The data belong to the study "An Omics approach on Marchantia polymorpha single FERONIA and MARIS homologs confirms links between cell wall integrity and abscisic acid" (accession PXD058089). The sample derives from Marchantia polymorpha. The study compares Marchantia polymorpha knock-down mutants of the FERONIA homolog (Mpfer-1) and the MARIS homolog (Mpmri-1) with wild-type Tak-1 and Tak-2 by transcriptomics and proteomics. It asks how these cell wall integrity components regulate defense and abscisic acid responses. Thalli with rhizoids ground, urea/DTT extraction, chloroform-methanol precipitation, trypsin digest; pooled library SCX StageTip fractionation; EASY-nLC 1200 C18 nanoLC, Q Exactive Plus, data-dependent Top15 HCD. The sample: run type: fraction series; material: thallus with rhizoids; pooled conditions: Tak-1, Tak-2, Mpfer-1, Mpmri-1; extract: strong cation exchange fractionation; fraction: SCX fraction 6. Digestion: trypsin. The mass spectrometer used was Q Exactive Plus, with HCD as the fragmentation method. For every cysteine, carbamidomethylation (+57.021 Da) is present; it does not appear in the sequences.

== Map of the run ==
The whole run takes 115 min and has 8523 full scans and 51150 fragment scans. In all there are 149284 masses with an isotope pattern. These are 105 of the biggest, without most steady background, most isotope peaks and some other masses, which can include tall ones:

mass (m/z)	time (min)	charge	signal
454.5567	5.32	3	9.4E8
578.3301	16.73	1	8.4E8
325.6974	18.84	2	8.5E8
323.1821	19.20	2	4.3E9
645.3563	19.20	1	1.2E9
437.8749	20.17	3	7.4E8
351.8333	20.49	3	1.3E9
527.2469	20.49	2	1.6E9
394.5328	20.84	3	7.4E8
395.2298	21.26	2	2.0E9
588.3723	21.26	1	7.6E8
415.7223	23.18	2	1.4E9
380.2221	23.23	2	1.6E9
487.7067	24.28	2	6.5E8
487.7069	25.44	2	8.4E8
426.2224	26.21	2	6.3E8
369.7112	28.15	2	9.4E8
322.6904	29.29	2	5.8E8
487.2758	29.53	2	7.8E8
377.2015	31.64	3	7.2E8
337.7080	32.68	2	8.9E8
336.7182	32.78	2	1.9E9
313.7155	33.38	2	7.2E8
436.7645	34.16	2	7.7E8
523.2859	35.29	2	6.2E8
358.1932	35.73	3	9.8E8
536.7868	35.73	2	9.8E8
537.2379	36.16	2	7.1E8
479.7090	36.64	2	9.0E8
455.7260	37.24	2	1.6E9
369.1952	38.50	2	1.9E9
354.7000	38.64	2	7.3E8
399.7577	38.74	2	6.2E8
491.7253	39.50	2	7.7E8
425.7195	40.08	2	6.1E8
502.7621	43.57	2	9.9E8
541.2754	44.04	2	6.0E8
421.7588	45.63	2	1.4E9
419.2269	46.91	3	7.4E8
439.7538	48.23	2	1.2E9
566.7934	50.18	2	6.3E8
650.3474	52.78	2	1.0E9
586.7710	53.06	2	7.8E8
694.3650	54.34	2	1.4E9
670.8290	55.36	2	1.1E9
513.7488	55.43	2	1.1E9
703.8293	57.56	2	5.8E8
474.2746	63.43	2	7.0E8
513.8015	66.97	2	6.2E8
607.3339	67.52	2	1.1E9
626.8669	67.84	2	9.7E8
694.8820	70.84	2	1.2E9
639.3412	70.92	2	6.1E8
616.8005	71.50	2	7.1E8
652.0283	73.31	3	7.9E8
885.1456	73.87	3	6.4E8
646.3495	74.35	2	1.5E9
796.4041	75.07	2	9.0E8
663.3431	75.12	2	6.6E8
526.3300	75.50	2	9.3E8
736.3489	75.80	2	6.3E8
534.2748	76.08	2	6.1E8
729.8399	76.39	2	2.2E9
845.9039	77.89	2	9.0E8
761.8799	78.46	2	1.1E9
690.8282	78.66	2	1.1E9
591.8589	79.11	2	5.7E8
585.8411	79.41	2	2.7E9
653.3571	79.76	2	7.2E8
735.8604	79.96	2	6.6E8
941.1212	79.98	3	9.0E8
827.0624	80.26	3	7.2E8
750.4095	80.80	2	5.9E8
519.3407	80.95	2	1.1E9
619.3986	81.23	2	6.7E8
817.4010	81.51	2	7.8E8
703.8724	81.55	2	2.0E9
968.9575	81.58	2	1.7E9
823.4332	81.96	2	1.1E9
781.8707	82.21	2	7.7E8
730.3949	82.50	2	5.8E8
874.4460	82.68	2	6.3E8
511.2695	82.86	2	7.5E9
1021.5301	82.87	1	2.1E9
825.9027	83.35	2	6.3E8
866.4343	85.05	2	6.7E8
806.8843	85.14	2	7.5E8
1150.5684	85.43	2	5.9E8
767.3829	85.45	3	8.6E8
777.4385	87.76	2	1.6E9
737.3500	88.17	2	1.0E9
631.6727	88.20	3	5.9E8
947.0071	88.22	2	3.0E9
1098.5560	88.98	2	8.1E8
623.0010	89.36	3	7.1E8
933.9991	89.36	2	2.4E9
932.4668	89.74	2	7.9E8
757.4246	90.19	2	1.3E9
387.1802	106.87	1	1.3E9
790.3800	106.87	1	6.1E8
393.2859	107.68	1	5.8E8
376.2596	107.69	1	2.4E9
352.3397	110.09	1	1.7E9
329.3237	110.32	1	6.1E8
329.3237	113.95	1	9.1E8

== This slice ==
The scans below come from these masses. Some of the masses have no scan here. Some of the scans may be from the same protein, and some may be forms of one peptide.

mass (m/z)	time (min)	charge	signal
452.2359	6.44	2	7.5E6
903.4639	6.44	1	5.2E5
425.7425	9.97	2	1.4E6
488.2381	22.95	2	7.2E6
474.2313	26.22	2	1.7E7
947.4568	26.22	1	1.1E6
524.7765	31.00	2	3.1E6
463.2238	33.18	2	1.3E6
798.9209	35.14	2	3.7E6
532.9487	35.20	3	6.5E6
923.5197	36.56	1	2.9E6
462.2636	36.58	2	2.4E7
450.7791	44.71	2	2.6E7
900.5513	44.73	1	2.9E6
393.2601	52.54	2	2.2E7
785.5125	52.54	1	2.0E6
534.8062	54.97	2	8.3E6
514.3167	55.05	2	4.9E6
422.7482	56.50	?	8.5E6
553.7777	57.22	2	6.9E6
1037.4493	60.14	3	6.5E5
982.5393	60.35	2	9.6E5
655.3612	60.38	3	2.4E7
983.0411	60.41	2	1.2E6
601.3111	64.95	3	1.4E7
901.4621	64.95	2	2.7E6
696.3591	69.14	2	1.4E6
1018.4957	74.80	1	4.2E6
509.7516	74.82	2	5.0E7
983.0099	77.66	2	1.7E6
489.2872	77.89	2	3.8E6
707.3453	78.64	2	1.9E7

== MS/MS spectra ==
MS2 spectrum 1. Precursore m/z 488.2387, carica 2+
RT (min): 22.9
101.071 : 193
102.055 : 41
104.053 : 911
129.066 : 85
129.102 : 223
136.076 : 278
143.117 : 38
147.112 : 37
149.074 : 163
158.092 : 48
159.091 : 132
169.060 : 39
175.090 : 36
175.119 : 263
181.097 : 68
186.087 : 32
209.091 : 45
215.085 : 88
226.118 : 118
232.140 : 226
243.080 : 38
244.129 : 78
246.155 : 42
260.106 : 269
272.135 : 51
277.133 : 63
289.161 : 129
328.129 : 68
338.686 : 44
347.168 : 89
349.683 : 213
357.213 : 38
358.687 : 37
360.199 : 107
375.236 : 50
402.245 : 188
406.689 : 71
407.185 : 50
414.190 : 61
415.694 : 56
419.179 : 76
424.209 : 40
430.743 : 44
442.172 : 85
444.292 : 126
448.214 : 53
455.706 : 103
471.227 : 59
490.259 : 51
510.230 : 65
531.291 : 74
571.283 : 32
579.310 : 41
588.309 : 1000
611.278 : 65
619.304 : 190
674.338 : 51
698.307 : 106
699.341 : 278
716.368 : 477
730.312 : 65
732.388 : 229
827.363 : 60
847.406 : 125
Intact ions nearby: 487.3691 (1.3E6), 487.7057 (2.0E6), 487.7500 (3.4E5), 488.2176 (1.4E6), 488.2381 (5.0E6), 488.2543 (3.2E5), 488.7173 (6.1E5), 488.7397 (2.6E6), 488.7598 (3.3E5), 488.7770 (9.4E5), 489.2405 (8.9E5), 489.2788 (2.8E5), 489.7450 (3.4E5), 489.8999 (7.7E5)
Peak identities:
* 101.071 = a(2)
* 102.055 = imm E
* 104.053 = imm M
* 129.066 = b(2)
* 158.092 = y(1)-NH3
* 175.119 = y(1)
* 186.087 = int. QG
* 260.106 = b(3)
* 272.135 = y(2)-NH3
* 289.161 = y(2)
* 349.683 = y(6)-H2O^2+
* 358.687 = y(6)^2+
* 402.245 = y(3)
* 415.694 = y(7)-NH3^2+
* 424.209 = y(7)^2+
* 531.291 = y(4)
* 571.283 = y(5)-NH3
* 588.309 = y(5)
* 699.341 = y(6)-NH3
* 716.368 = y(6)
* 847.406 = y(7)
Interpretation: GAMQGEINR
How sure: secure
Looks chimeric with: DKLEDVTR/2 at m/z 488.26, with b(2) 244.129, b(3) 357.213, y(3) 375.236, y(4) 490.259, y(5) 619.304, y(6) 732.388

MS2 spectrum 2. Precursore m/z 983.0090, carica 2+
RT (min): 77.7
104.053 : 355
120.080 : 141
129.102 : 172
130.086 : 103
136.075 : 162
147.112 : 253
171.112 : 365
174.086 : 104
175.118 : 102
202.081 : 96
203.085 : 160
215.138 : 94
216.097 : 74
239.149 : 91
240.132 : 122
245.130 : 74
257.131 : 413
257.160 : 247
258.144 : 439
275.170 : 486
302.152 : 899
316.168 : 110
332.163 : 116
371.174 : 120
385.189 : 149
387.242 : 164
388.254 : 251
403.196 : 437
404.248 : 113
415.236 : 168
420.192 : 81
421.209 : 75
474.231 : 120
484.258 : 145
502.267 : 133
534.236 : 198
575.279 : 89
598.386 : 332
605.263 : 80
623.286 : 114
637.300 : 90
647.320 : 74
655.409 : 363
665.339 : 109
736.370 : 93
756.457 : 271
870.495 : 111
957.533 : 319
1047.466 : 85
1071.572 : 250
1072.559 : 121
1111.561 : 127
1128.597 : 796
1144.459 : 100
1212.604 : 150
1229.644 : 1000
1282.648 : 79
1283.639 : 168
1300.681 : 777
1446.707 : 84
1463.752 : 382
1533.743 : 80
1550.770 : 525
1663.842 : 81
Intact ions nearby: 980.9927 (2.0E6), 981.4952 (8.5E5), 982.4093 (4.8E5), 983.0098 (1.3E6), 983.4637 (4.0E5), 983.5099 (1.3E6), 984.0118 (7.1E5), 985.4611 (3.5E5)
Peak identities:
* 104.053 = imm M
* 129.102 = y(1)-H2O
* 130.086 = y(1)-NH3
* 136.075 = imm Y
* 147.112 = y(1)
* 171.112 = b(2)
* 174.086 = int. NS-CO
* 202.081 = int. NS
* 203.085 = int. AM
* 216.097 = int. NT
* 245.130 = int. ML
* 257.160 = y(2)-H2O
* 258.144 = y(2)-NH3
* 275.170 = y(2)
* 302.152 = b(3)
* 316.168 = int. AML
* 332.163 = int. MLS
* 387.242 = a(4)
* 388.254 = y(3)
* 403.196 = int. AMLS
* 415.236 = b(4)
* 484.258 = b(5)-H2O
* 502.267 = b(5)
* 598.386 = y(5)
* 647.320 = b(6)-H2O
* 655.409 = y(6)
* 736.370 = b(7)
* 756.457 = y(7)
* 870.495 = y(8)
* 957.533 = y(9)
* 1071.572 = y(10)
* 1111.561 = y(11)-NH3
* 1128.597 = y(11)
* 1229.644 = y(12)
* 1300.681 = y(13)
* 1446.707 = y(14)-NH3
* 1463.752 = y(14)
* 1533.743 = y(15)-NH3
* 1550.770 = y(15)
Interpretation: VAMLSYATGNSNTGPLIQK
How sure: secure

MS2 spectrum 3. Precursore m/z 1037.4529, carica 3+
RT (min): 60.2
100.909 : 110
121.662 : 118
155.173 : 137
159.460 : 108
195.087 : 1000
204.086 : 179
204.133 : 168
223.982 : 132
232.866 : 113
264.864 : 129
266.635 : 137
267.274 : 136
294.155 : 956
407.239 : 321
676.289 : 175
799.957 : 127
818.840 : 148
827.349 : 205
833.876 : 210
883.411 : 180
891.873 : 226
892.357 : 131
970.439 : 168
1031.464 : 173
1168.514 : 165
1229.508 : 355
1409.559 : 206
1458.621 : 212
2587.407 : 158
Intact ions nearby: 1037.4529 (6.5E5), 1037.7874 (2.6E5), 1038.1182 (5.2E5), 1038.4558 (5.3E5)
Peak identities:
* 195.087 = b(2)
* 204.133 = y(2)
* 294.155 = b(3)
* 407.239 = b(4)
* 676.289 = b(14)^2+
* 827.349 = b(18)^2+
* 891.873 = b(19)^2+
* 970.439 = y(9)
* 1168.514 = y(24)^2+
* 1229.508 = y(12)
* 1458.621 = y(30)^2+
Interpretation: GHVLGGSS(ph)PGHADVGSSAEVSGDFNETTSSGK
How sure: favoured
Lower-ranked matches: GHVLGGS(ph)SPGHADVGSSAEVSGDFNETTSSGK (outside chance)
These differ only in where the modification sits.

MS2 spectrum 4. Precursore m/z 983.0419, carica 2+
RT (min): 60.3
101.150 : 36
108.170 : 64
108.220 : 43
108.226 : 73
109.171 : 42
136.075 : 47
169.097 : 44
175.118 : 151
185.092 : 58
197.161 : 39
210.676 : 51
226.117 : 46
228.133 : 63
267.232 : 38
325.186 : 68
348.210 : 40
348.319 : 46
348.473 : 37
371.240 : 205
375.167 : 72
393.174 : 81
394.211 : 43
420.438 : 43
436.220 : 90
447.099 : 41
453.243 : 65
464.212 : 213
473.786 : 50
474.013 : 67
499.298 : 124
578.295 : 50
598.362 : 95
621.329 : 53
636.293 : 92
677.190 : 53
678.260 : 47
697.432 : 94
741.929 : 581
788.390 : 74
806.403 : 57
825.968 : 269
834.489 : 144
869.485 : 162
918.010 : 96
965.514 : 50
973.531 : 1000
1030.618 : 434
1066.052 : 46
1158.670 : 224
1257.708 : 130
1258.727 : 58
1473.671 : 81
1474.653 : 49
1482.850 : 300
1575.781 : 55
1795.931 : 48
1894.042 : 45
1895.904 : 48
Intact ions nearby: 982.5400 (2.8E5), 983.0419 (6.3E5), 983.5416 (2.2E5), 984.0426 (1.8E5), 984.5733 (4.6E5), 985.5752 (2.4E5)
Peak identities:
* 169.097 = int. PA
* 175.118 = y(1)
* 185.092 = int. PS
* 226.117 = int. PQ
* 228.133 = int. QV
* 325.186 = int. PQV
* 371.240 = y(3)
* 393.174 = b(4)-H2O
* 453.243 = int. PQVQ
* 464.212 = b(5)-H2O
* 499.298 = y(4)
* 578.295 = int. PSPAPQ
* 598.362 = y(5)
* 621.329 = int. PAPQVQ
* 697.432 = y(6)
* 741.929 = y(13)^2+
* 788.390 = b(8)-H2O
* 806.403 = b(8)
* 825.968 = y(15)^2+
* 834.489 = y(7)
* 869.485 = y(16)^2+
* 918.010 = y(17)^2+
* 973.531 = precursor-H2O^2+
* 1030.618 = y(9)
* 1158.670 = y(10)
* 1482.850 = y(13)
Interpretation: EPSPAPQVQPVHVVQPVR selected as M+1
How sure: secure

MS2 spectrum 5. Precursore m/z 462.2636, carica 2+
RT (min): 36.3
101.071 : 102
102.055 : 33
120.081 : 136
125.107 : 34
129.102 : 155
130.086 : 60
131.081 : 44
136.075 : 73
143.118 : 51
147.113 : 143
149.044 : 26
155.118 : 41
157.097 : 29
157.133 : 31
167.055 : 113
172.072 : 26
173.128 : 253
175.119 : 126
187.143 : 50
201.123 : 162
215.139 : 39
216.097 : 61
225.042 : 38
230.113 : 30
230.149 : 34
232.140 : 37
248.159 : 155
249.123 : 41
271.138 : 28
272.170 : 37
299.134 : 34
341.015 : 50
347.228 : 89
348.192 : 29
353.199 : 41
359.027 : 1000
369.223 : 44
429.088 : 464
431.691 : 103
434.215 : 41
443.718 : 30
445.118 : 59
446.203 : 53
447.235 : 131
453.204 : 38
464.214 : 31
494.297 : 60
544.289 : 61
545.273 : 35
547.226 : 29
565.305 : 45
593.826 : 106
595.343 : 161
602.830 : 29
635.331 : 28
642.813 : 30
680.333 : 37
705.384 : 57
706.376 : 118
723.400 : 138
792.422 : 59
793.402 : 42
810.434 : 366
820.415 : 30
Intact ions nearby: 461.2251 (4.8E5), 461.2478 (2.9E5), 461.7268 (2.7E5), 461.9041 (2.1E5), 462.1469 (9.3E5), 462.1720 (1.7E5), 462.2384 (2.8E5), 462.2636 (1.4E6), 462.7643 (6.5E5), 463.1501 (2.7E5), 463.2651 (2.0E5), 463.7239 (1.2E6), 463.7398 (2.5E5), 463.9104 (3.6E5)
Peak identities:
* 101.071 = imm Q
* 120.081 = imm F
* 129.102 = y(1)-H2O
* 130.086 = y(1)-NH3
* 147.113 = y(1)
* 173.128 = a(2)
* 201.123 = b(2)
* 230.149 = y(2)-H2O
* 248.159 = y(2)
* 347.228 = y(3)
* 348.192 = int. TFV
* 353.199 = y(6)-H2O^2+
* 464.214 = int. SQTF
* 494.297 = y(4)
* 595.343 = y(5)
* 705.384 = y(6)-H2O
* 706.376 = y(6)-NH3
* 723.400 = y(6)
* 792.422 = y(7)-H2O
* 793.402 = y(7)-NH3
* 810.434 = y(7)
Interpretation: LSQTFVTK
How sure: secure

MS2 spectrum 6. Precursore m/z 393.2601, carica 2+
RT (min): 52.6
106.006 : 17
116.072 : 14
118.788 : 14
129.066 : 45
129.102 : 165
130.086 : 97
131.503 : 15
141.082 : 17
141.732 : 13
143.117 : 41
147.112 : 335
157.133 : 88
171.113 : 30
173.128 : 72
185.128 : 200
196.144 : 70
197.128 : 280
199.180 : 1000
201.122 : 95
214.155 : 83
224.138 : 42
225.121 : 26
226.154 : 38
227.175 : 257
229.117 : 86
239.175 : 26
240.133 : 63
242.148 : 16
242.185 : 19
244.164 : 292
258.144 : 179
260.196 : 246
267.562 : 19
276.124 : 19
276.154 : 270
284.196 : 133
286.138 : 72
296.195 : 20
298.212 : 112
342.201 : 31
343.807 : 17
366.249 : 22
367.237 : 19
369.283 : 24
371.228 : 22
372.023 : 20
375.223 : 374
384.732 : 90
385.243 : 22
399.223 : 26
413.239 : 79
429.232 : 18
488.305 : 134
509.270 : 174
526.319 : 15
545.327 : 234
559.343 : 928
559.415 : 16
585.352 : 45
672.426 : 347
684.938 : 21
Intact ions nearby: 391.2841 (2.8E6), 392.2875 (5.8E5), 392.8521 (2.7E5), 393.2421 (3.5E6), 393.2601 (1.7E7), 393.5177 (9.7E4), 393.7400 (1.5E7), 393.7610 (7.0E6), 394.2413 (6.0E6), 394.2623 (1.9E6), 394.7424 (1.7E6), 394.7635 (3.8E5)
Peak identities:
* 129.102 = y(1)-H2O
* 130.086 = y(1)-NH3
* 147.112 = y(1)
* 157.133 = int. LA-CO
* 185.128 = int. LA
* 199.180 = a(2)
* 201.122 = int. VE-CO
* 227.175 = b(2)
* 229.117 = int. VE
* 258.144 = y(2)-H2O
* 276.154 = y(2)
* 284.196 = int. AIV
* 298.212 = b(3)
* 342.201 = int. IVE
* 375.223 = y(3)
* 413.239 = int. AIVE
* 488.305 = y(4)
* 559.343 = y(5)
* 672.426 = y(6)
Interpretation: LLAIVEK
How sure: probable
Lower-ranked matches: LLALVEK (outside chance)
The I/L forms fit the peaks equally well.

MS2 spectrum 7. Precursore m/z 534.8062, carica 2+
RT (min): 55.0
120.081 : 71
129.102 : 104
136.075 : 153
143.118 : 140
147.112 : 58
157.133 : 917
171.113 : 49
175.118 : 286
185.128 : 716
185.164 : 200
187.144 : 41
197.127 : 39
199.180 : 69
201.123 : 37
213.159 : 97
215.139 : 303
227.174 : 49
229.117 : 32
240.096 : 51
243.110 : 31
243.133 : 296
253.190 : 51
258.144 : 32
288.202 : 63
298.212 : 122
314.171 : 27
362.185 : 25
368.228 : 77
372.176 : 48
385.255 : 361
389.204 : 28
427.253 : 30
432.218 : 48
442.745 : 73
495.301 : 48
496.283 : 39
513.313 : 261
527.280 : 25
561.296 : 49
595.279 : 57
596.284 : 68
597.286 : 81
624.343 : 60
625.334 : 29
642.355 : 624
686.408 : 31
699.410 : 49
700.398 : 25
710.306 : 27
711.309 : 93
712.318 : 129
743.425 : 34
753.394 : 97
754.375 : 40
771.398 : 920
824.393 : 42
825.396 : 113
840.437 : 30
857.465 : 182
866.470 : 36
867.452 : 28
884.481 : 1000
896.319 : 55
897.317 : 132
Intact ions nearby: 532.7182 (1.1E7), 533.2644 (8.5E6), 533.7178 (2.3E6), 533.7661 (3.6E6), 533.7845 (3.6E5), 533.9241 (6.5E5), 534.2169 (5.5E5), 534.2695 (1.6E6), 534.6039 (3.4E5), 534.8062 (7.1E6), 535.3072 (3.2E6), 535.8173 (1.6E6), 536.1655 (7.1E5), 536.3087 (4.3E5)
Peak identities:
* 157.133 = a(2)
* 175.118 = y(1)
* 185.128 = b(2)
* 199.180 = int. LL-CO
* 215.139 = int. LE-CO
* 227.174 = int. LL
* 243.133 = int. LE
* 288.202 = y(2)
* 298.212 = b(3)
* 368.228 = y(3)-NH3
* 372.176 = int. LEE
* 385.255 = y(3)
* 427.253 = b(4)
* 442.745 = y(7)^2+
* 495.301 = y(4)-H2O
* 496.283 = y(4)-NH3
* 513.313 = y(4)
* 624.343 = y(5)-H2O
* 625.334 = y(5)-NH3
* 642.355 = y(5)
* 753.394 = y(6)-H2O
* 754.375 = y(6)-NH3
* 771.398 = y(6)
* 866.470 = y(7)-H2O
* 867.452 = y(7)-NH3
* 884.481 = y(7)
Interpretation: ALLEEQPIR
How sure: secure

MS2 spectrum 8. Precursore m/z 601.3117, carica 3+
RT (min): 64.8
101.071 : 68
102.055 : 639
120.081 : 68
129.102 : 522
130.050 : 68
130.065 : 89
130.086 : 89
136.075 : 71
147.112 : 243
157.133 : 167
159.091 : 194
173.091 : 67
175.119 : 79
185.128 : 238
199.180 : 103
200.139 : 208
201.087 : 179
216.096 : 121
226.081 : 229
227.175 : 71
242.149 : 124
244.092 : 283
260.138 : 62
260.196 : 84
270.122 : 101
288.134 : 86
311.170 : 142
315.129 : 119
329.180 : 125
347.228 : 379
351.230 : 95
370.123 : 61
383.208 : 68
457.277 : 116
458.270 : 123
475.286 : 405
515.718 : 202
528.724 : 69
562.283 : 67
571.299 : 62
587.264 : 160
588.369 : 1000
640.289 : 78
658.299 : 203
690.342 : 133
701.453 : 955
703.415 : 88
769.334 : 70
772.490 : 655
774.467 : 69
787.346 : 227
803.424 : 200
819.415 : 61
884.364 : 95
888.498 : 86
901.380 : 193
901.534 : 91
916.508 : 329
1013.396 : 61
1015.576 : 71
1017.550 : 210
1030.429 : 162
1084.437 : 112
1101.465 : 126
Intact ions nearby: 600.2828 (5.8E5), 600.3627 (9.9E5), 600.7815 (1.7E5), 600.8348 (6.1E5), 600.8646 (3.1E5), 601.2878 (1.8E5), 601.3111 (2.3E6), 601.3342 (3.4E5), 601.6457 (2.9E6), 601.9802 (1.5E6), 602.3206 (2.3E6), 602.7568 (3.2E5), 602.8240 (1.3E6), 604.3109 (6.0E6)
Peak identities:
* 101.071 = imm Q
* 102.055 = imm E
* 129.102 = y(1)-H2O
* 130.086 = y(1)-NH3
* 147.112 = y(1)
* 157.133 = int. AL-CO
* 173.091 = int. EA-CO
* 185.128 = int. AL
* 199.180 = int. LL-CO
* 200.139 = b(2)
* 201.087 = int. EA
* 216.096 = int. QS
* 226.081 = int. EN-H2O
* 227.175 = int. LL
* 242.149 = int. LQ
* 244.092 = int. EN
* 260.196 = y(2)
* 311.170 = b(3)-H2O
* 315.129 = int. AEN
* 329.180 = b(3)
* 347.228 = y(3)
* 351.230 = y(6)^2+
* 457.277 = y(4)-H2O
* 475.286 = y(4)
* 515.718 = b(9)^2+
* 587.264 = b(5)
* 588.369 = y(5)
* 640.289 = b(6)-H2O
* 658.299 = b(6)
* 701.453 = y(6)
* 769.334 = b(7)-H2O
* 772.490 = y(7)
* 787.346 = b(7)
* 884.364 = b(8)-NH3
* 901.380 = b(8)
* 901.534 = y(8)
* 1013.396 = b(9)-NH3
* 1015.576 = y(9)
* 1030.429 = b(9)
* 1084.437 = b(10)-NH3
* 1101.465 = b(10)
Interpretation: AKEEEAENEALLQSLK
How sure: secure

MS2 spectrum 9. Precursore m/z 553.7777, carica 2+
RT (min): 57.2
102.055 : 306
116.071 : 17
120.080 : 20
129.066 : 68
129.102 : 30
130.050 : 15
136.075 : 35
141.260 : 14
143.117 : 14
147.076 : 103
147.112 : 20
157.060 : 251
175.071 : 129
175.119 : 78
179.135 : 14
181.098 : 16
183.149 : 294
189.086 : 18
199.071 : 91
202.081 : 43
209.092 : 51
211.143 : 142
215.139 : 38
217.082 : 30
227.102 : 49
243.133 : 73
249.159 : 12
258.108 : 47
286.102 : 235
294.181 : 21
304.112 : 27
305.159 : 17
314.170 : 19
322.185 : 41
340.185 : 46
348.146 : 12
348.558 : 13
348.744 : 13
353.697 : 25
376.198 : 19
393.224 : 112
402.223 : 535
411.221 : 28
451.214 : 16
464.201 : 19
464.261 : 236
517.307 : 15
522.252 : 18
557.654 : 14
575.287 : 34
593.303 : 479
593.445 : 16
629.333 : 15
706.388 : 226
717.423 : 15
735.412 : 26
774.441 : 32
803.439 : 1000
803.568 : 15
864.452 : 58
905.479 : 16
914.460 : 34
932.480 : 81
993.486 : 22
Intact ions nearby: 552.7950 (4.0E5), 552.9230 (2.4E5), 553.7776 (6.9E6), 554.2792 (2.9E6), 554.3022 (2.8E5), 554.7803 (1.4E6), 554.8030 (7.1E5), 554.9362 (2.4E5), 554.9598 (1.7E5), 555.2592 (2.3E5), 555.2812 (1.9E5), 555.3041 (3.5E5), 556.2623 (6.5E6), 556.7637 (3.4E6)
Peak identities:
* 102.055 = imm E
* 120.080 = imm F
* 147.076 = a(2)
* 157.060 = b(2)-H2O
* 175.071 = b(2)
* 175.119 = y(1)
* 183.149 = int. PI-CO
* 189.086 = int. SE-CO
* 199.071 = int. SE-H2O
* 209.092 = int. EP-H2O
* 211.143 = int. PI
* 215.139 = int. IE-CO
* 217.082 = int. SE
* 227.102 = int. EP
* 243.133 = int. IE
* 286.102 = b(3)-H2O
* 304.112 = b(3)
* 305.159 = y(2)-NH3
* 314.170 = int. IEA
* 322.185 = y(2)
* 340.185 = int. EPI
* 353.697 = y(6)^2+
* 376.198 = y(3)-NH3
* 393.224 = y(3)
* 402.223 = y(7)^2+
* 411.221 = int. PIEA
* 464.261 = y(4)
* 575.287 = y(5)-H2O
* 593.303 = y(5)
* 629.333 = int. PIEAAF
* 706.388 = y(6)
* 803.439 = y(7)
* 932.480 = y(8)
Interpretation: SSEPIEAAFR
How sure: secure

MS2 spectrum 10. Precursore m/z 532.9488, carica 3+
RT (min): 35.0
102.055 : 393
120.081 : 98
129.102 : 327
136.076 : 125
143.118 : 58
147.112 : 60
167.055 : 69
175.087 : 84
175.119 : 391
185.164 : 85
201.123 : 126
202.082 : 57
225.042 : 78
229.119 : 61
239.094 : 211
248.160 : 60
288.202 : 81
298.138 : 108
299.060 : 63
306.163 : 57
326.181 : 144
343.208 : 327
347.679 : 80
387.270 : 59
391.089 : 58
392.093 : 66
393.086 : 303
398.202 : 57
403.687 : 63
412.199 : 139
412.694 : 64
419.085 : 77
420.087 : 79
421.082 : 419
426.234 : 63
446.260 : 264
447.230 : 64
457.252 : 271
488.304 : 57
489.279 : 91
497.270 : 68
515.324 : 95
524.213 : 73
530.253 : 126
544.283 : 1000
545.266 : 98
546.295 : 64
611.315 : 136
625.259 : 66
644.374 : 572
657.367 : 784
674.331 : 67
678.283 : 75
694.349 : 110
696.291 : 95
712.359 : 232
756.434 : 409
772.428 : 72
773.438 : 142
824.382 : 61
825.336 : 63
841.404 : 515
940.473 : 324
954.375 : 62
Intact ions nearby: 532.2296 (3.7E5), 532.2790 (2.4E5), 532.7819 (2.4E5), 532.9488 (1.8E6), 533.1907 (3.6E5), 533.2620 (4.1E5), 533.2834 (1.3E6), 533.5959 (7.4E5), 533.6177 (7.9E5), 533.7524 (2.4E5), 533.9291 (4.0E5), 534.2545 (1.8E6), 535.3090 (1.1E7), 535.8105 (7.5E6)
Peak identities:
* 102.055 = imm E
* 175.119 = y(1)
* 201.123 = int. LS
* 202.082 = int. SN
* 229.119 = int. EV
* 298.138 = int. PAE
* 306.163 = b(6)^2+
* 326.181 = y(3)-NH3
* 343.208 = y(3)
* 347.679 = b(7)-H2O^2+
* 412.199 = b(8)-H2O^2+
* 412.694 = b(8)-NH3^2+
* 426.234 = b(4)
* 457.252 = y(4)
* 497.270 = b(5)
* 544.283 = y(5)
* 611.315 = b(6)
* 657.367 = y(6)
* 694.349 = b(7)-H2O
* 712.359 = b(7)
* 756.434 = y(7)
* 824.382 = b(8)-NH3
* 841.404 = b(8)
* 940.473 = b(9)
Interpretation: KPAEANTEVLSNPAR
How sure: secure

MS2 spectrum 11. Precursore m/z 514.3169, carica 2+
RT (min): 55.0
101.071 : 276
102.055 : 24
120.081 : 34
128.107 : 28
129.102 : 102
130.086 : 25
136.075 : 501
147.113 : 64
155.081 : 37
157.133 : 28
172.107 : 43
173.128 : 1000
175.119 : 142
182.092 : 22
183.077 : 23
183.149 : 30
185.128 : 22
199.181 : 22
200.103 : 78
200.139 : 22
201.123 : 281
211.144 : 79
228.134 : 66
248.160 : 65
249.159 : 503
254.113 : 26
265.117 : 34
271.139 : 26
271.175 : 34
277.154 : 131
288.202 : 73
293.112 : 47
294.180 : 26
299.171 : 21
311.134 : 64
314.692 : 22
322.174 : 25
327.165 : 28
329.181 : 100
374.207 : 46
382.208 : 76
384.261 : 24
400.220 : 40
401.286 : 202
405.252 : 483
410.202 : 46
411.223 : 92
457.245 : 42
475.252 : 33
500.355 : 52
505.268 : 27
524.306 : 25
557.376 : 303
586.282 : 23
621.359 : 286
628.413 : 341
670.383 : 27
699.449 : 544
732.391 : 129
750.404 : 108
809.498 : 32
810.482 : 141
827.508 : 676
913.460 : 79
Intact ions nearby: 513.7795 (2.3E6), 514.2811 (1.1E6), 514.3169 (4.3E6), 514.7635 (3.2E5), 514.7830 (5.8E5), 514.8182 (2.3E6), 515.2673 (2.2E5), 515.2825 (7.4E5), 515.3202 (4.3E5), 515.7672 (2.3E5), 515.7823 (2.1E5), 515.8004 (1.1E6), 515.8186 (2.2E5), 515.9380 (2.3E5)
Peak identities:
* 101.071 = imm Q
* 172.107 = int. QA-CO
* 173.128 = a(2)
* 175.119 = y(1)
* 200.103 = int. QA
* 200.139 = int. VQ-CO
* 201.123 = b(2)
* 228.134 = int. VQ
* 271.139 = int. QAA
* 271.175 = y(2)-NH3
* 288.202 = y(2)
* 299.171 = int. VQA
* 329.181 = b(3)
* 382.208 = b(4)-H2O
* 384.261 = y(3)-NH3
* 400.220 = b(4)
* 401.286 = y(3)
* 500.355 = y(4)
* 557.376 = y(5)
* 628.413 = y(6)
* 699.449 = y(7)
* 810.482 = y(8)-NH3
* 827.508 = y(8)
Interpretation: TVQAAGVILR
How sure: secure
Looks chimeric with: LYEPLYTK/2 at m/z 513.78, with y(1) 147.113, y(2) 248.160, b(2) 277.154, y(3) 411.223, y(4) 524.306, y(5) 621.359, y(6) 750.404, y(7) 913.460

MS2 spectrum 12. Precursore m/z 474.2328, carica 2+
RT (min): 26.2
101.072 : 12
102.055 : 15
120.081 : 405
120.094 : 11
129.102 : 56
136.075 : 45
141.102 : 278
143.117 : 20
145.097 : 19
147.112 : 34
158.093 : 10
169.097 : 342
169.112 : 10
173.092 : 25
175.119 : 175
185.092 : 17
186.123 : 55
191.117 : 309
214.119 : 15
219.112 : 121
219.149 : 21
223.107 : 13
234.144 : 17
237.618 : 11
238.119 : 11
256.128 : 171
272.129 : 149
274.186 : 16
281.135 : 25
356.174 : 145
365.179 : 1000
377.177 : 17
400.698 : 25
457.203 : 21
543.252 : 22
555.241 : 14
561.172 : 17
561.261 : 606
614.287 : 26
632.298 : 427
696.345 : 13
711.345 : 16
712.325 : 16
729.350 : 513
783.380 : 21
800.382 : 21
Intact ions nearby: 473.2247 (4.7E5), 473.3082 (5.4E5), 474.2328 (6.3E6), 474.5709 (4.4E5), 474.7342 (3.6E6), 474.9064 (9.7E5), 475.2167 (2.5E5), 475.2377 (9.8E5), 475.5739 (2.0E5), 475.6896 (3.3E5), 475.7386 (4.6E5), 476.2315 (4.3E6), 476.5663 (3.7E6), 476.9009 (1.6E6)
Peak identities:
* 120.081 = imm F
* 141.102 = int. AP-CO
* 158.093 = y(1)-NH3
* 169.097 = int. AP
* 175.119 = y(1)
* 185.092 = int. SP
* 191.117 = a(2)
* 219.112 = b(2)
* 237.618 = y(4)^2+
* 238.119 = int. PAS-H2O
* 256.128 = int. PAS
* 272.129 = y(5)-H2O^2+
* 281.135 = y(5)^2+
* 356.174 = y(7)-H2O^2+
* 365.179 = y(7)^2+
* 377.177 = y(3)
* 400.698 = y(8)^2+
* 457.203 = y(4)-NH3
* 543.252 = y(5)-H2O
* 555.241 = int. PASPSD
* 561.261 = y(5)
* 614.287 = y(6)-H2O
* 632.298 = y(6)
* 711.345 = y(7)-H2O
* 712.325 = y(7)-NH3
* 729.350 = y(7)
* 800.382 = y(8)
Interpretation: FAPASPSDR
How sure: secure

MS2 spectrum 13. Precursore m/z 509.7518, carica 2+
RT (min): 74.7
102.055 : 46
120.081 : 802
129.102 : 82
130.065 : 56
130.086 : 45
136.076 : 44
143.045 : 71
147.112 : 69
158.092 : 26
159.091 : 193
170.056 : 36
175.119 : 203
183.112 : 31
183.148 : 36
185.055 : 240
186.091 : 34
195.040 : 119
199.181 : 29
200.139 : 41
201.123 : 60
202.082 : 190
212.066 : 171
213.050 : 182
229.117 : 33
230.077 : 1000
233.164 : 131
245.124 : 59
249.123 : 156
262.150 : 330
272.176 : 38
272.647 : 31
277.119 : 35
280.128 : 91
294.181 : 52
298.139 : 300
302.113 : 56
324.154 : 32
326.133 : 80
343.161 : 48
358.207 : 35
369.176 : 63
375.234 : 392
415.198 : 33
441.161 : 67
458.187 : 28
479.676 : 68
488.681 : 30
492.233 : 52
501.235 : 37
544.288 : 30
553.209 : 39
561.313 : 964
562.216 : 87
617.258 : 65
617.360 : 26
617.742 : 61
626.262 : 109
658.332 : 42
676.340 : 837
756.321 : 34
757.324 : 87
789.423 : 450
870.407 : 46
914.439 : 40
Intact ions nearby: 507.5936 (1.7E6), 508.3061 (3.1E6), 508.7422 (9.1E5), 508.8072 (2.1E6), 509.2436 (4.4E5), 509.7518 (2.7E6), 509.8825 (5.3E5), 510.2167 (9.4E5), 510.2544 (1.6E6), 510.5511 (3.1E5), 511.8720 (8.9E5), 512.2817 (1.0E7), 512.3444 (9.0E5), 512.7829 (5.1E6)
Peak identities:
* 158.092 = y(1)-NH3
* 159.091 = imm W
* 175.119 = y(1)
* 183.112 = int. LS-H2O
* 201.123 = int. LS
* 202.082 = a(2)
* 212.066 = b(2)-H2O
* 213.050 = b(2)-NH3
* 229.117 = int. LD
* 230.077 = b(2)
* 245.124 = y(2)-NH3
* 262.150 = y(2)
* 272.647 = y(4)-NH3^2+
* 302.113 = int. DW
* 326.133 = b(3)-NH3
* 343.161 = b(3)
* 358.207 = y(3)-NH3
* 375.234 = y(3)
* 415.198 = int. LDW
* 441.161 = b(4)-NH3
* 458.187 = b(4)
* 501.235 = precursor-NH3^2+
* 544.288 = y(4)-NH3
* 561.313 = y(4)
* 658.332 = y(5)-H2O
* 676.340 = y(5)
* 789.423 = y(6)
Interpretation: DNLDWLSR
How sure: secure

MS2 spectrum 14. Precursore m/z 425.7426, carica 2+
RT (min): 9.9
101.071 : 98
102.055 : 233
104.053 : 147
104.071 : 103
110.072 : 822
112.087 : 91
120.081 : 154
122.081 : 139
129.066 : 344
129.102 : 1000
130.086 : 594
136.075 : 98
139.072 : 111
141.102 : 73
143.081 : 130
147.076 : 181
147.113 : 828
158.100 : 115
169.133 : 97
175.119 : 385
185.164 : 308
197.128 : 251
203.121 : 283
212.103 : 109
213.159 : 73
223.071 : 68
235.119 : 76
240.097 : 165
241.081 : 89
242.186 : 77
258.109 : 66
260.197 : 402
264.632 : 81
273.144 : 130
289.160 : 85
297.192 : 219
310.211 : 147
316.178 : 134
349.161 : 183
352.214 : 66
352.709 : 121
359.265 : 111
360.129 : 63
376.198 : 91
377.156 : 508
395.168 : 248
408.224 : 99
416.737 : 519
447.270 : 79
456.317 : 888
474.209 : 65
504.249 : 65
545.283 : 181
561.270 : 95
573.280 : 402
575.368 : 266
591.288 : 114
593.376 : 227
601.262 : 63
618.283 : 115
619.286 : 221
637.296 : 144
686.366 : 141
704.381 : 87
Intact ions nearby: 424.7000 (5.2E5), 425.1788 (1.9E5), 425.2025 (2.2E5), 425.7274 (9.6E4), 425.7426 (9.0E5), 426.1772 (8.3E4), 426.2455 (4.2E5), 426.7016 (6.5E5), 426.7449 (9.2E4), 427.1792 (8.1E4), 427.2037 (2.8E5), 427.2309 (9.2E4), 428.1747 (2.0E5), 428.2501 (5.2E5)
Peak identities:
* 101.071 = imm Q
* 102.055 = a(1)
* 110.072 = imm H
* 129.102 = y(1)-H2O
* 130.086 = y(1)-NH3
* 147.113 = y(1)
* 169.133 = int. PV-CO
* 185.164 = int. VL-CO
* 197.128 = int. PV
* 213.159 = int. VL
* 235.119 = int. HP
* 240.097 = b(2)-H2O
* 241.081 = b(2)-NH3
* 242.186 = y(2)-H2O
* 258.109 = b(2)
* 260.197 = y(2)
* 297.192 = y(5)^2+
* 310.211 = int. PVL
* 352.709 = y(6)-NH3^2+
* 359.265 = y(3)
* 377.156 = b(3)-H2O
* 395.168 = b(3)
* 416.737 = precursor-H2O^2+
* 447.270 = int. HPVL
* 456.317 = y(4)
* 474.209 = b(4)-H2O
* 573.280 = b(5)-H2O
* 591.288 = b(5)
* 593.376 = y(5)
* 686.366 = b(6)-H2O
Interpretation: EQHPVLK
How sure: secure

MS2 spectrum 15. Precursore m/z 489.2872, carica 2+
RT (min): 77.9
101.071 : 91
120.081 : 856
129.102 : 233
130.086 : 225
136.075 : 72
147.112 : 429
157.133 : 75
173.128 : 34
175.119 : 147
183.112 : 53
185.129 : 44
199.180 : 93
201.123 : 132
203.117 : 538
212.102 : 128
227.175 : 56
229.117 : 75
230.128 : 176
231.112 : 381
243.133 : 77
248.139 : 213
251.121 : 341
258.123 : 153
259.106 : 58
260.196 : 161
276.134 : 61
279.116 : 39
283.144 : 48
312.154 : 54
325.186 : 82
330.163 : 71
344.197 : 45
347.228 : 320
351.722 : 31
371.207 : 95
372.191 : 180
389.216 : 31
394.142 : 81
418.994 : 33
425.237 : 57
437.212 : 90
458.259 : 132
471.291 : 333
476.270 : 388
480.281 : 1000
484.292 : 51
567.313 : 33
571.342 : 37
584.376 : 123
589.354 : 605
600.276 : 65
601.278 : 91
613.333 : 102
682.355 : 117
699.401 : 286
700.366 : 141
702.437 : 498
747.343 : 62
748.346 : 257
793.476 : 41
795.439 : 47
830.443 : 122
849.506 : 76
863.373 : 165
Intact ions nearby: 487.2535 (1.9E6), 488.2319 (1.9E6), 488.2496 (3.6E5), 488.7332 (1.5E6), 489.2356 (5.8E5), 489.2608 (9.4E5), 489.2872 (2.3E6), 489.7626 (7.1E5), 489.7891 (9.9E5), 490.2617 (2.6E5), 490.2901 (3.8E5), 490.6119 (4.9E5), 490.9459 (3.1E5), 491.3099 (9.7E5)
Peak identities:
* 101.071 = a(1)
* 120.081 = imm F
* 129.102 = y(1)-H2O
* 130.086 = y(1)-NH3
* 147.112 = y(1)
* 173.128 = int. SL-CO
* 183.112 = int. SL-H2O
* 199.180 = int. LL-CO
* 201.123 = int. SL
* 227.175 = int. LL
* 230.128 = y(4)-NH3^2+
* 243.133 = int. LE
* 248.139 = a(2)
* 258.123 = b(2)-H2O
* 259.106 = b(2)-NH3
* 260.196 = y(2)
* 276.134 = b(2)
* 312.154 = int. LES-H2O
* 330.163 = int. LES
* 347.228 = y(3)
* 351.722 = y(6)^2+
* 371.207 = b(3)-H2O
* 372.191 = b(3)-NH3
* 389.216 = b(3)
* 458.259 = y(4)-H2O
* 476.270 = y(4)
* 480.281 = precursor-H2O^2+
* 484.292 = b(4)-H2O
* 571.342 = y(5)-H2O
* 589.354 = y(5)
* 613.333 = b(5)-H2O
* 700.366 = b(6)-H2O
* 702.437 = y(6)
* 849.506 = y(7)
Interpretation: QFLLESLK
How sure: secure

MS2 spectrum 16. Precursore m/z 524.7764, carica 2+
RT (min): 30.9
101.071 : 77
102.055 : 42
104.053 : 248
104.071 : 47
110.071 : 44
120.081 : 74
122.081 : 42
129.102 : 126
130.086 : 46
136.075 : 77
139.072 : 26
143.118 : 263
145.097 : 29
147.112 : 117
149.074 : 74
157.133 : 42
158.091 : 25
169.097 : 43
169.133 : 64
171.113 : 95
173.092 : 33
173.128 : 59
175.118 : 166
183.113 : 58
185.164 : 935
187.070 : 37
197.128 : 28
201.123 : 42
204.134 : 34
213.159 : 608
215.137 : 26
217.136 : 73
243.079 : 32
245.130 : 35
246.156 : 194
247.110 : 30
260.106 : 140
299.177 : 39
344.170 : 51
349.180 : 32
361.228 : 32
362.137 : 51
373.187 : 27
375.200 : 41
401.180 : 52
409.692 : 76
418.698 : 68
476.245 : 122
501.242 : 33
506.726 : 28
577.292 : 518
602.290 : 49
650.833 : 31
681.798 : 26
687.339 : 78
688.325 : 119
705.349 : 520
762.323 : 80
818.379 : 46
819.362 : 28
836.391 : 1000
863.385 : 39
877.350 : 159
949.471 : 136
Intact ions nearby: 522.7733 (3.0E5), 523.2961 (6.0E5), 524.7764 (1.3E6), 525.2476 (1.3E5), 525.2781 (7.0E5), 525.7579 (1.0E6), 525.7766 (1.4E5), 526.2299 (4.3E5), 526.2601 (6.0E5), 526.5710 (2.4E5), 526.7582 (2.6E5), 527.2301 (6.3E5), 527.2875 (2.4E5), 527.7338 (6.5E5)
Peak identities:
* 101.071 = imm Q
* 102.055 = imm E
* 104.053 = imm M
* 158.091 = y(1)-NH3
* 175.118 = y(1)
* 185.164 = a(2)
* 213.159 = b(2)
* 217.136 = int. LM-CO
* 245.130 = int. LM
* 246.156 = y(2)
* 260.106 = int. MQ
* 344.170 = y(6)-H2O^2+
* 373.187 = int. LMQ
* 375.200 = y(3)
* 409.692 = y(7)-H2O^2+
* 418.698 = y(7)^2+
* 476.245 = y(4)
* 577.292 = y(5)
* 687.339 = y(6)-H2O
* 688.325 = y(6)-NH3
* 705.349 = y(6)
* 818.379 = y(7)-H2O
* 819.362 = y(7)-NH3
* 836.391 = y(7)
* 949.471 = y(8)
Interpretation: VLMQTTEAR
How sure: secure

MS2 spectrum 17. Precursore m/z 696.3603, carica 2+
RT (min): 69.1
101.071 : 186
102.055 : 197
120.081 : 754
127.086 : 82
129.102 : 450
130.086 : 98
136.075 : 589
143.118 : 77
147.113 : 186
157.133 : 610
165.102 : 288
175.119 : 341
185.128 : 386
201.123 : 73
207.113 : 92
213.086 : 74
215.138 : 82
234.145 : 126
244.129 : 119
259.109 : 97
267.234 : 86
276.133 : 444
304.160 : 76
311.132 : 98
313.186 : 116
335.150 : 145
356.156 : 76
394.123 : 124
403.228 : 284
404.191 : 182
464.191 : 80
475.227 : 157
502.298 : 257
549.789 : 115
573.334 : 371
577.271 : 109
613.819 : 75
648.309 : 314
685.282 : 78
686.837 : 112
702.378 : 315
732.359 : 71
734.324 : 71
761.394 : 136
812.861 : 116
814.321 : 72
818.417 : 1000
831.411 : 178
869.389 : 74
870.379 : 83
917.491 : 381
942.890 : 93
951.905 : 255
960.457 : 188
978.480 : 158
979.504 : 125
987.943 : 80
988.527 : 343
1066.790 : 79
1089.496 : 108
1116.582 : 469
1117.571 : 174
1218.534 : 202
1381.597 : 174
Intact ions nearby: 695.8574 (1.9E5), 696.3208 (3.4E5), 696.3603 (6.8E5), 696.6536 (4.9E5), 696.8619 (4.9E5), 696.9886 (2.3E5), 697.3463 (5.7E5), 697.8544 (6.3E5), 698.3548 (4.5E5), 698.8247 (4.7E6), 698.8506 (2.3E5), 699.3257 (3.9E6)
Peak identities:
* 101.071 = imm Q
* 102.055 = imm E
* 120.081 = imm F
* 175.119 = y(1)
* 259.109 = b(2)-NH3
* 276.133 = b(2)
* 335.150 = y(2)
* 404.191 = b(3)
* 464.191 = y(3)
* 475.227 = b(4)
* 549.789 = y(10)-H2O^2+
* 577.271 = y(4)
* 613.819 = y(11)-H2O^2+
* 648.309 = y(5)
* 761.394 = y(6)
* 818.417 = y(7)
* 917.491 = y(8)
* 988.527 = y(9)
* 1116.582 = y(10)
Interpretation: FQQAVGIALECR
How sure: secure
Looks chimeric with: LAYDDKYEEEEEAVVER/3 at m/z 696.32, with b(2) 185.128, y(2) 304.160, y(3) 403.228, y(4) 502.298, y(5) 573.334, y(6) 702.378, y(8) 960.457, y(9) 1089.496

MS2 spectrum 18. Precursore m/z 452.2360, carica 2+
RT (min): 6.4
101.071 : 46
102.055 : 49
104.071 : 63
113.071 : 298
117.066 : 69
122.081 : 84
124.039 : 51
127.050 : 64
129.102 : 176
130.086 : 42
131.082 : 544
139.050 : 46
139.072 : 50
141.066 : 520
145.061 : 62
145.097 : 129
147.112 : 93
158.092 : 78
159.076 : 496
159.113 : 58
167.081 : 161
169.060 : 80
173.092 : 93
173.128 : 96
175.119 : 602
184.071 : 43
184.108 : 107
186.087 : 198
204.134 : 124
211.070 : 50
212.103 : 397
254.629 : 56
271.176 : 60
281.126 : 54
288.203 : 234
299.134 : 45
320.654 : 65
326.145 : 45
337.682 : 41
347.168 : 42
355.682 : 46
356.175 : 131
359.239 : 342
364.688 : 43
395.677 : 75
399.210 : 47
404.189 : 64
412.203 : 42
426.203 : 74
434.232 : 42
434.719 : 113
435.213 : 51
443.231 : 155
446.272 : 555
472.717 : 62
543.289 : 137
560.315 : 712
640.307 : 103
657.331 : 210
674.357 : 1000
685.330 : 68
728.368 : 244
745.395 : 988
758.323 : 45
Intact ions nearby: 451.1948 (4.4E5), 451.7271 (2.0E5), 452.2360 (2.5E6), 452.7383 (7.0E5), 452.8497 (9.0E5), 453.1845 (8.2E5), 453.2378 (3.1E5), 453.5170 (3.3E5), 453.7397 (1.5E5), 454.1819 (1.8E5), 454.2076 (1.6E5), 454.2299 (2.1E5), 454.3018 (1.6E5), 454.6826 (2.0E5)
Peak identities:
* 131.082 = a(2)
* 141.066 = b(2)-H2O
* 145.097 = int. TA-CO
* 158.092 = y(1)-NH3
* 159.076 = b(2)
* 173.092 = int. TA
* 175.119 = y(1)
* 186.087 = int. AN
* 212.103 = b(3)-H2O
* 271.176 = y(2)-NH3
* 288.203 = y(2)
* 326.145 = b(4)-H2O
* 337.682 = y(6)^2+
* 359.239 = y(3)
* 364.688 = y(7)-NH3^2+
* 443.231 = precursor-H2O^2+
* 446.272 = y(4)
* 543.289 = y(5)-NH3
* 560.315 = y(5)
* 657.331 = y(6)-NH3
* 674.357 = y(6)
* 728.368 = y(7)-NH3
* 745.395 = y(7)
Interpretation: GTANNSAIR
How sure: secure

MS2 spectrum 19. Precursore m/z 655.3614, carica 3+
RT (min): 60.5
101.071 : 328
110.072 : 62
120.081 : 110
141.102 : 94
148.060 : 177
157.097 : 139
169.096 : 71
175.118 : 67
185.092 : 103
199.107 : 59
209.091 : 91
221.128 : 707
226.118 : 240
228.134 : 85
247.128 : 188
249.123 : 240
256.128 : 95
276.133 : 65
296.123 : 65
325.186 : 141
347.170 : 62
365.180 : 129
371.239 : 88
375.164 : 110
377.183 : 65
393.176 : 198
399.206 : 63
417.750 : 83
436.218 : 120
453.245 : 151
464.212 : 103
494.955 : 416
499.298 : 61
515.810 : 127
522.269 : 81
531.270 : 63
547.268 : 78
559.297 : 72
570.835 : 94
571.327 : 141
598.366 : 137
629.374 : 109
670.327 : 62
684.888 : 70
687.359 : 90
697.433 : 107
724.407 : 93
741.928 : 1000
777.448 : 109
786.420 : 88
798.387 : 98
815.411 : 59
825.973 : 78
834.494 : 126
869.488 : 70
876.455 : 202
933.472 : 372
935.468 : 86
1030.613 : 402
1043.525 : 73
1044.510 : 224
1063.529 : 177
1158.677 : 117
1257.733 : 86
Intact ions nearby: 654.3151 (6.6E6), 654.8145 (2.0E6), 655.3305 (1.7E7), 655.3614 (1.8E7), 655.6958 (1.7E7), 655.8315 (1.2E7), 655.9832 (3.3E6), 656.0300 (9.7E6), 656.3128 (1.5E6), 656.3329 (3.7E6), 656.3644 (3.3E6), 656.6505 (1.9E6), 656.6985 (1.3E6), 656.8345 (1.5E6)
Peak identities:
* 101.071 = imm Q
* 110.072 = imm H
* 175.118 = y(1)
* 199.107 = a(2)
* 209.091 = b(2)-H2O
* 256.128 = int. SPA
* 296.123 = b(3)-H2O
* 325.186 = int. PQV
* 371.239 = y(3)
* 393.176 = b(4)-H2O
* 417.750 = y(7)^2+
* 453.245 = int. PQVQ
* 464.212 = b(5)-H2O
* 499.298 = y(4)
* 515.810 = y(9)^2+
* 571.327 = y(10)-NH3^2+
* 598.366 = y(5)
* 629.374 = y(11)^2+
* 684.888 = y(12)-NH3^2+
* 697.433 = y(6)
* 741.928 = y(13)^2+
* 777.448 = y(14)^2+
* 825.973 = y(15)^2+
* 834.494 = y(7)
* 869.488 = y(16)^2+
* 1030.613 = y(9)
* 1158.677 = y(10)
* 1257.733 = y(11)
Interpretation: EPSPAPQVQPVHVVQPVR
How sure: secure

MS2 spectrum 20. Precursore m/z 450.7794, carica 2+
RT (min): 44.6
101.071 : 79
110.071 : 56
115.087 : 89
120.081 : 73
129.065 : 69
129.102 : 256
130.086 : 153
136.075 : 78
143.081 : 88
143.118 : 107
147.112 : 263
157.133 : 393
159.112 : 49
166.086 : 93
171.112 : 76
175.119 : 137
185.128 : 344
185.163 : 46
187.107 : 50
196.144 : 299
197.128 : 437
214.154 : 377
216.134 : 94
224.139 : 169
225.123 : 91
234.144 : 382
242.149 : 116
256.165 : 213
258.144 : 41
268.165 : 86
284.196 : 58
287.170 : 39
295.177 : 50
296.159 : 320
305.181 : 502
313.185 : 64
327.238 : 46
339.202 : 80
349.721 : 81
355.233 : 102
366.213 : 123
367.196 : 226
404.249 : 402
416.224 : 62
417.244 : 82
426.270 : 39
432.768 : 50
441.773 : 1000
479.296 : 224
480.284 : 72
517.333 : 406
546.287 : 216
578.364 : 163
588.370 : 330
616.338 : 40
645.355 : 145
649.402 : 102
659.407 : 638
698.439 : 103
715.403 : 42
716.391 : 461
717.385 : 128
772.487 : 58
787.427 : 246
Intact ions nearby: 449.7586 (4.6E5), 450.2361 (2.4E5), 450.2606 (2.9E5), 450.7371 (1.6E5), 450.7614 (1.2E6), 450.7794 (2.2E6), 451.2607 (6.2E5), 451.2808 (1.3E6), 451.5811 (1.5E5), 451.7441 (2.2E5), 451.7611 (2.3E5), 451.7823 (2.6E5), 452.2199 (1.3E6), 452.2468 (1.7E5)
Peak identities:
* 101.071 = a(1)
* 115.087 = int. AA-CO
* 129.102 = y(1)-H2O
* 130.086 = y(1)-NH3
* 143.081 = int. AA
* 143.118 = int. VA-CO
* 147.112 = y(1)
* 157.133 = int. LA-CO
* 171.112 = int. VA
* 185.128 = int. LA
* 214.154 = a(2)
* 216.134 = y(2)-H2O
* 224.139 = b(2)-H2O
* 225.123 = b(2)-NH3
* 234.144 = y(2)
* 242.149 = b(2)
* 256.165 = int. LAA
* 258.144 = int. VAS
* 284.196 = int. ALV
* 287.170 = y(3)-H2O
* 295.177 = b(3)-H2O
* 296.159 = b(3)-NH3
* 305.181 = y(3)
* 313.185 = b(3)
* 355.233 = int. AALV
* 366.213 = b(4)-H2O
* 367.196 = b(4)-NH3
* 404.249 = y(4)
* 441.773 = precursor-H2O^2+
* 479.296 = b(5)-H2O
* 480.284 = b(5)-NH3
* 517.333 = y(5)
* 578.364 = b(6)-H2O
* 588.370 = y(6)
* 649.402 = b(7)-H2O
* 659.407 = y(7)
* 772.487 = y(8)
Interpretation: QLAALVASK
How sure: secure

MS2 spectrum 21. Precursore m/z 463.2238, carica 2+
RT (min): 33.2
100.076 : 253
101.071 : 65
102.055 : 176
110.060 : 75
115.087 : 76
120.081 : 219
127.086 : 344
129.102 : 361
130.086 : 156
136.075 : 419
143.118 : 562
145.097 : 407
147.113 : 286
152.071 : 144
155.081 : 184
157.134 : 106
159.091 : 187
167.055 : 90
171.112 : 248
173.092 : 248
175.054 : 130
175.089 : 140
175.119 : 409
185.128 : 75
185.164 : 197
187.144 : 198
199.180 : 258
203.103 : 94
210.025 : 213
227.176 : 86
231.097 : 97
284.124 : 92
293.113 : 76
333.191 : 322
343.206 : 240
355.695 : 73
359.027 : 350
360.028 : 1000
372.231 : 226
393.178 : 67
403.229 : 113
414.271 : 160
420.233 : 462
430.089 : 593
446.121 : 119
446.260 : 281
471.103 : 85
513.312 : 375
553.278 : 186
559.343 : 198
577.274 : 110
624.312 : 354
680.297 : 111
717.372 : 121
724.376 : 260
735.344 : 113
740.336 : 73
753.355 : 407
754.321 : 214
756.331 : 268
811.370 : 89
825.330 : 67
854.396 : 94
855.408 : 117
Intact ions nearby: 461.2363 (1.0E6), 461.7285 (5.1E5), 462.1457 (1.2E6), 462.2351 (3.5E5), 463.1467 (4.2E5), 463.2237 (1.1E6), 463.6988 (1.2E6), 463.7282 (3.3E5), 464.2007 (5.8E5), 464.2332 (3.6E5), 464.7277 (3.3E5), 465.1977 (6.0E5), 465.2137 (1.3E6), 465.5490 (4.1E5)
Peak identities:
* 102.055 = imm E
* 129.102 = y(1)-H2O
* 130.086 = y(1)-NH3
* 136.075 = imm Y
* 145.097 = a(2)
* 147.113 = y(1)
* 155.081 = b(2)-H2O
* 159.091 = imm W
* 173.092 = b(2)
* 284.124 = b(3)-H2O
* 333.191 = y(2)
* 553.278 = y(4)
* 624.312 = y(5)
* 735.344 = y(6)-H2O
* 753.355 = y(6)
* 854.396 = y(7)
Interpretation: ATEAGYWK
How sure: secure

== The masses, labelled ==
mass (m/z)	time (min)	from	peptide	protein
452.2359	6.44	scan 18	GTANNSAIR	26S proteasome non-ATPase regulatory subunit 1 homolog (A0A176VH78)
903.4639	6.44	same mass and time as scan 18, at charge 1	GTANNSAIR	26S proteasome non-ATPase regulatory subunit 1 homolog (A0A176VH78)
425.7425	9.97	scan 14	EQHPVLK	26S proteasome non-ATPase regulatory subunit 1 homolog (A0A176VH78)
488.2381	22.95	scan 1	GAMQGEINR	Phosphate acetyltransferase (A0AAF6AP36)
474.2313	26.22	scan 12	FAPASPSDR	26S proteasome non-ATPase regulatory subunit 1 homolog (A0A176VH78)
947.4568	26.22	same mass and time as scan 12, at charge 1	FAPASPSDR	26S proteasome non-ATPase regulatory subunit 1 homolog (A0A176VH78)
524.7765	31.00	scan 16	VLMQTTEAR	26S proteasome non-ATPase regulatory subunit 1 homolog (A0A176VH78)
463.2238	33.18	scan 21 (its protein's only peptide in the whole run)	ATEAGYWK	NAC domain-containing protein (A0A176WDG2) (rests on one peptide)
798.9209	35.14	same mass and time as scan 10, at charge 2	KPAEANTEVLSNPAR	26S proteasome non-ATPase regulatory subunit 1 homolog (A0A176VH78)
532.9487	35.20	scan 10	KPAEANTEVLSNPAR	26S proteasome non-ATPase regulatory subunit 1 homolog (A0A176VH78)
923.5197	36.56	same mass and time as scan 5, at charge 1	LSQTFVTK	26S proteasome non-ATPase regulatory subunit 1 homolog (A0A176VH78)
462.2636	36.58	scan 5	LSQTFVTK	26S proteasome non-ATPase regulatory subunit 1 homolog (A0A176VH78)
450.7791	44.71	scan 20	QLAALVASK	26S proteasome non-ATPase regulatory subunit 1 homolog (A0A176VH78)
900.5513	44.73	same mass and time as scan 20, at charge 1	QLAALVASK	26S proteasome non-ATPase regulatory subunit 1 homolog (A0A176VH78)
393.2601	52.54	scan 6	LLAIVEK	26S proteasome non-ATPase regulatory subunit 1 homolog (A0A176VH78)
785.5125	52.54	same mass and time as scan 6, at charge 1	LLAIVEK	26S proteasome non-ATPase regulatory subunit 1 homolog (A0A176VH78)
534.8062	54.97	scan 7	ALLEEQPIR	Phosphate acetyltransferase (A0AAF6AP36)
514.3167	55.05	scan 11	TVQAAGVILR	Phosphate acetyltransferase (A0AAF6AP36)
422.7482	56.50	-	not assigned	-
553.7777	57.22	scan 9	SSEPIEAAFR	Uncharacterized protein (A0A176W4Q3)
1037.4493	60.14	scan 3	GHVLGGSS(ph)PGHADVGSSAEVSGDFNETTSSGK (site uncertain)	26S proteasome non-ATPase regulatory subunit 1 homolog (A0A176VH78)
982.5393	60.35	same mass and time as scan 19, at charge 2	EPSPAPQVQPVHVVQPVR	26S proteasome non-ATPase regulatory subunit 1 homolog (A0A176VH78)
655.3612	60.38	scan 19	EPSPAPQVQPVHVVQPVR	26S proteasome non-ATPase regulatory subunit 1 homolog (A0A176VH78)
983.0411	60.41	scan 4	EPSPAPQVQPVHVVQPVR selected as M+1	26S proteasome non-ATPase regulatory subunit 1 homolog (A0A176VH78)
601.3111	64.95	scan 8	AKEEEAENEALLQSLK	Uncharacterized protein (A0A176W4Q3)
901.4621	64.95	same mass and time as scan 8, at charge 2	AKEEEAENEALLQSLK	Uncharacterized protein (A0A176W4Q3)
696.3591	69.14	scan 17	FQQAVGIALECR	26S proteasome non-ATPase regulatory subunit 1 homolog (A0A176VH78)
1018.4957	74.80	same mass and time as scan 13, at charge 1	DNLDWLSR	26S proteasome non-ATPase regulatory subunit 1 homolog (A0A176VH78)
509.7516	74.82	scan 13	DNLDWLSR	26S proteasome non-ATPase regulatory subunit 1 homolog (A0A176VH78)
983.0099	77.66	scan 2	VAMLSYATGNSNTGPLIQK	Phosphate acetyltransferase (A0AAF6AP36)
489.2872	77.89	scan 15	QFLLESLK	26S proteasome non-ATPase regulatory subunit 1 homolog (A0A176VH78)
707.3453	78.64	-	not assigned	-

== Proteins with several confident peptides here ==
- Scans 1, 2, 7 and 11: 4 peptides of Phosphate acetyltransferase (Mp_1g11710, A0AAF6AP36). These scans cover residues 175-183, 412-420, 451-460 and 622-640 of its 765 residues.
- Scans 3, 4, 5, 6, 10, 12, 13, 14, 15, 16, 17, 18, 19 and 20: 13 peptides of 26S proteasome non-ATPase regulatory subunit 1 homolog (AXG93_2458s1040, A0A176VH78). These scans cover residues 22-30, 67-73, 111-119, 182-188, 199-210, 235-242, 385-402, 495-502, 567-574, 699-707, 801-809, 958-989 and 1003-1017 of its 1105 residues.
- Scans 8 and 9: 2 peptides of Uncharacterized protein (AXG93_3911s1270, A0A176W4Q3). These scans cover residues 211-226 and 640-649 of its 669 residues.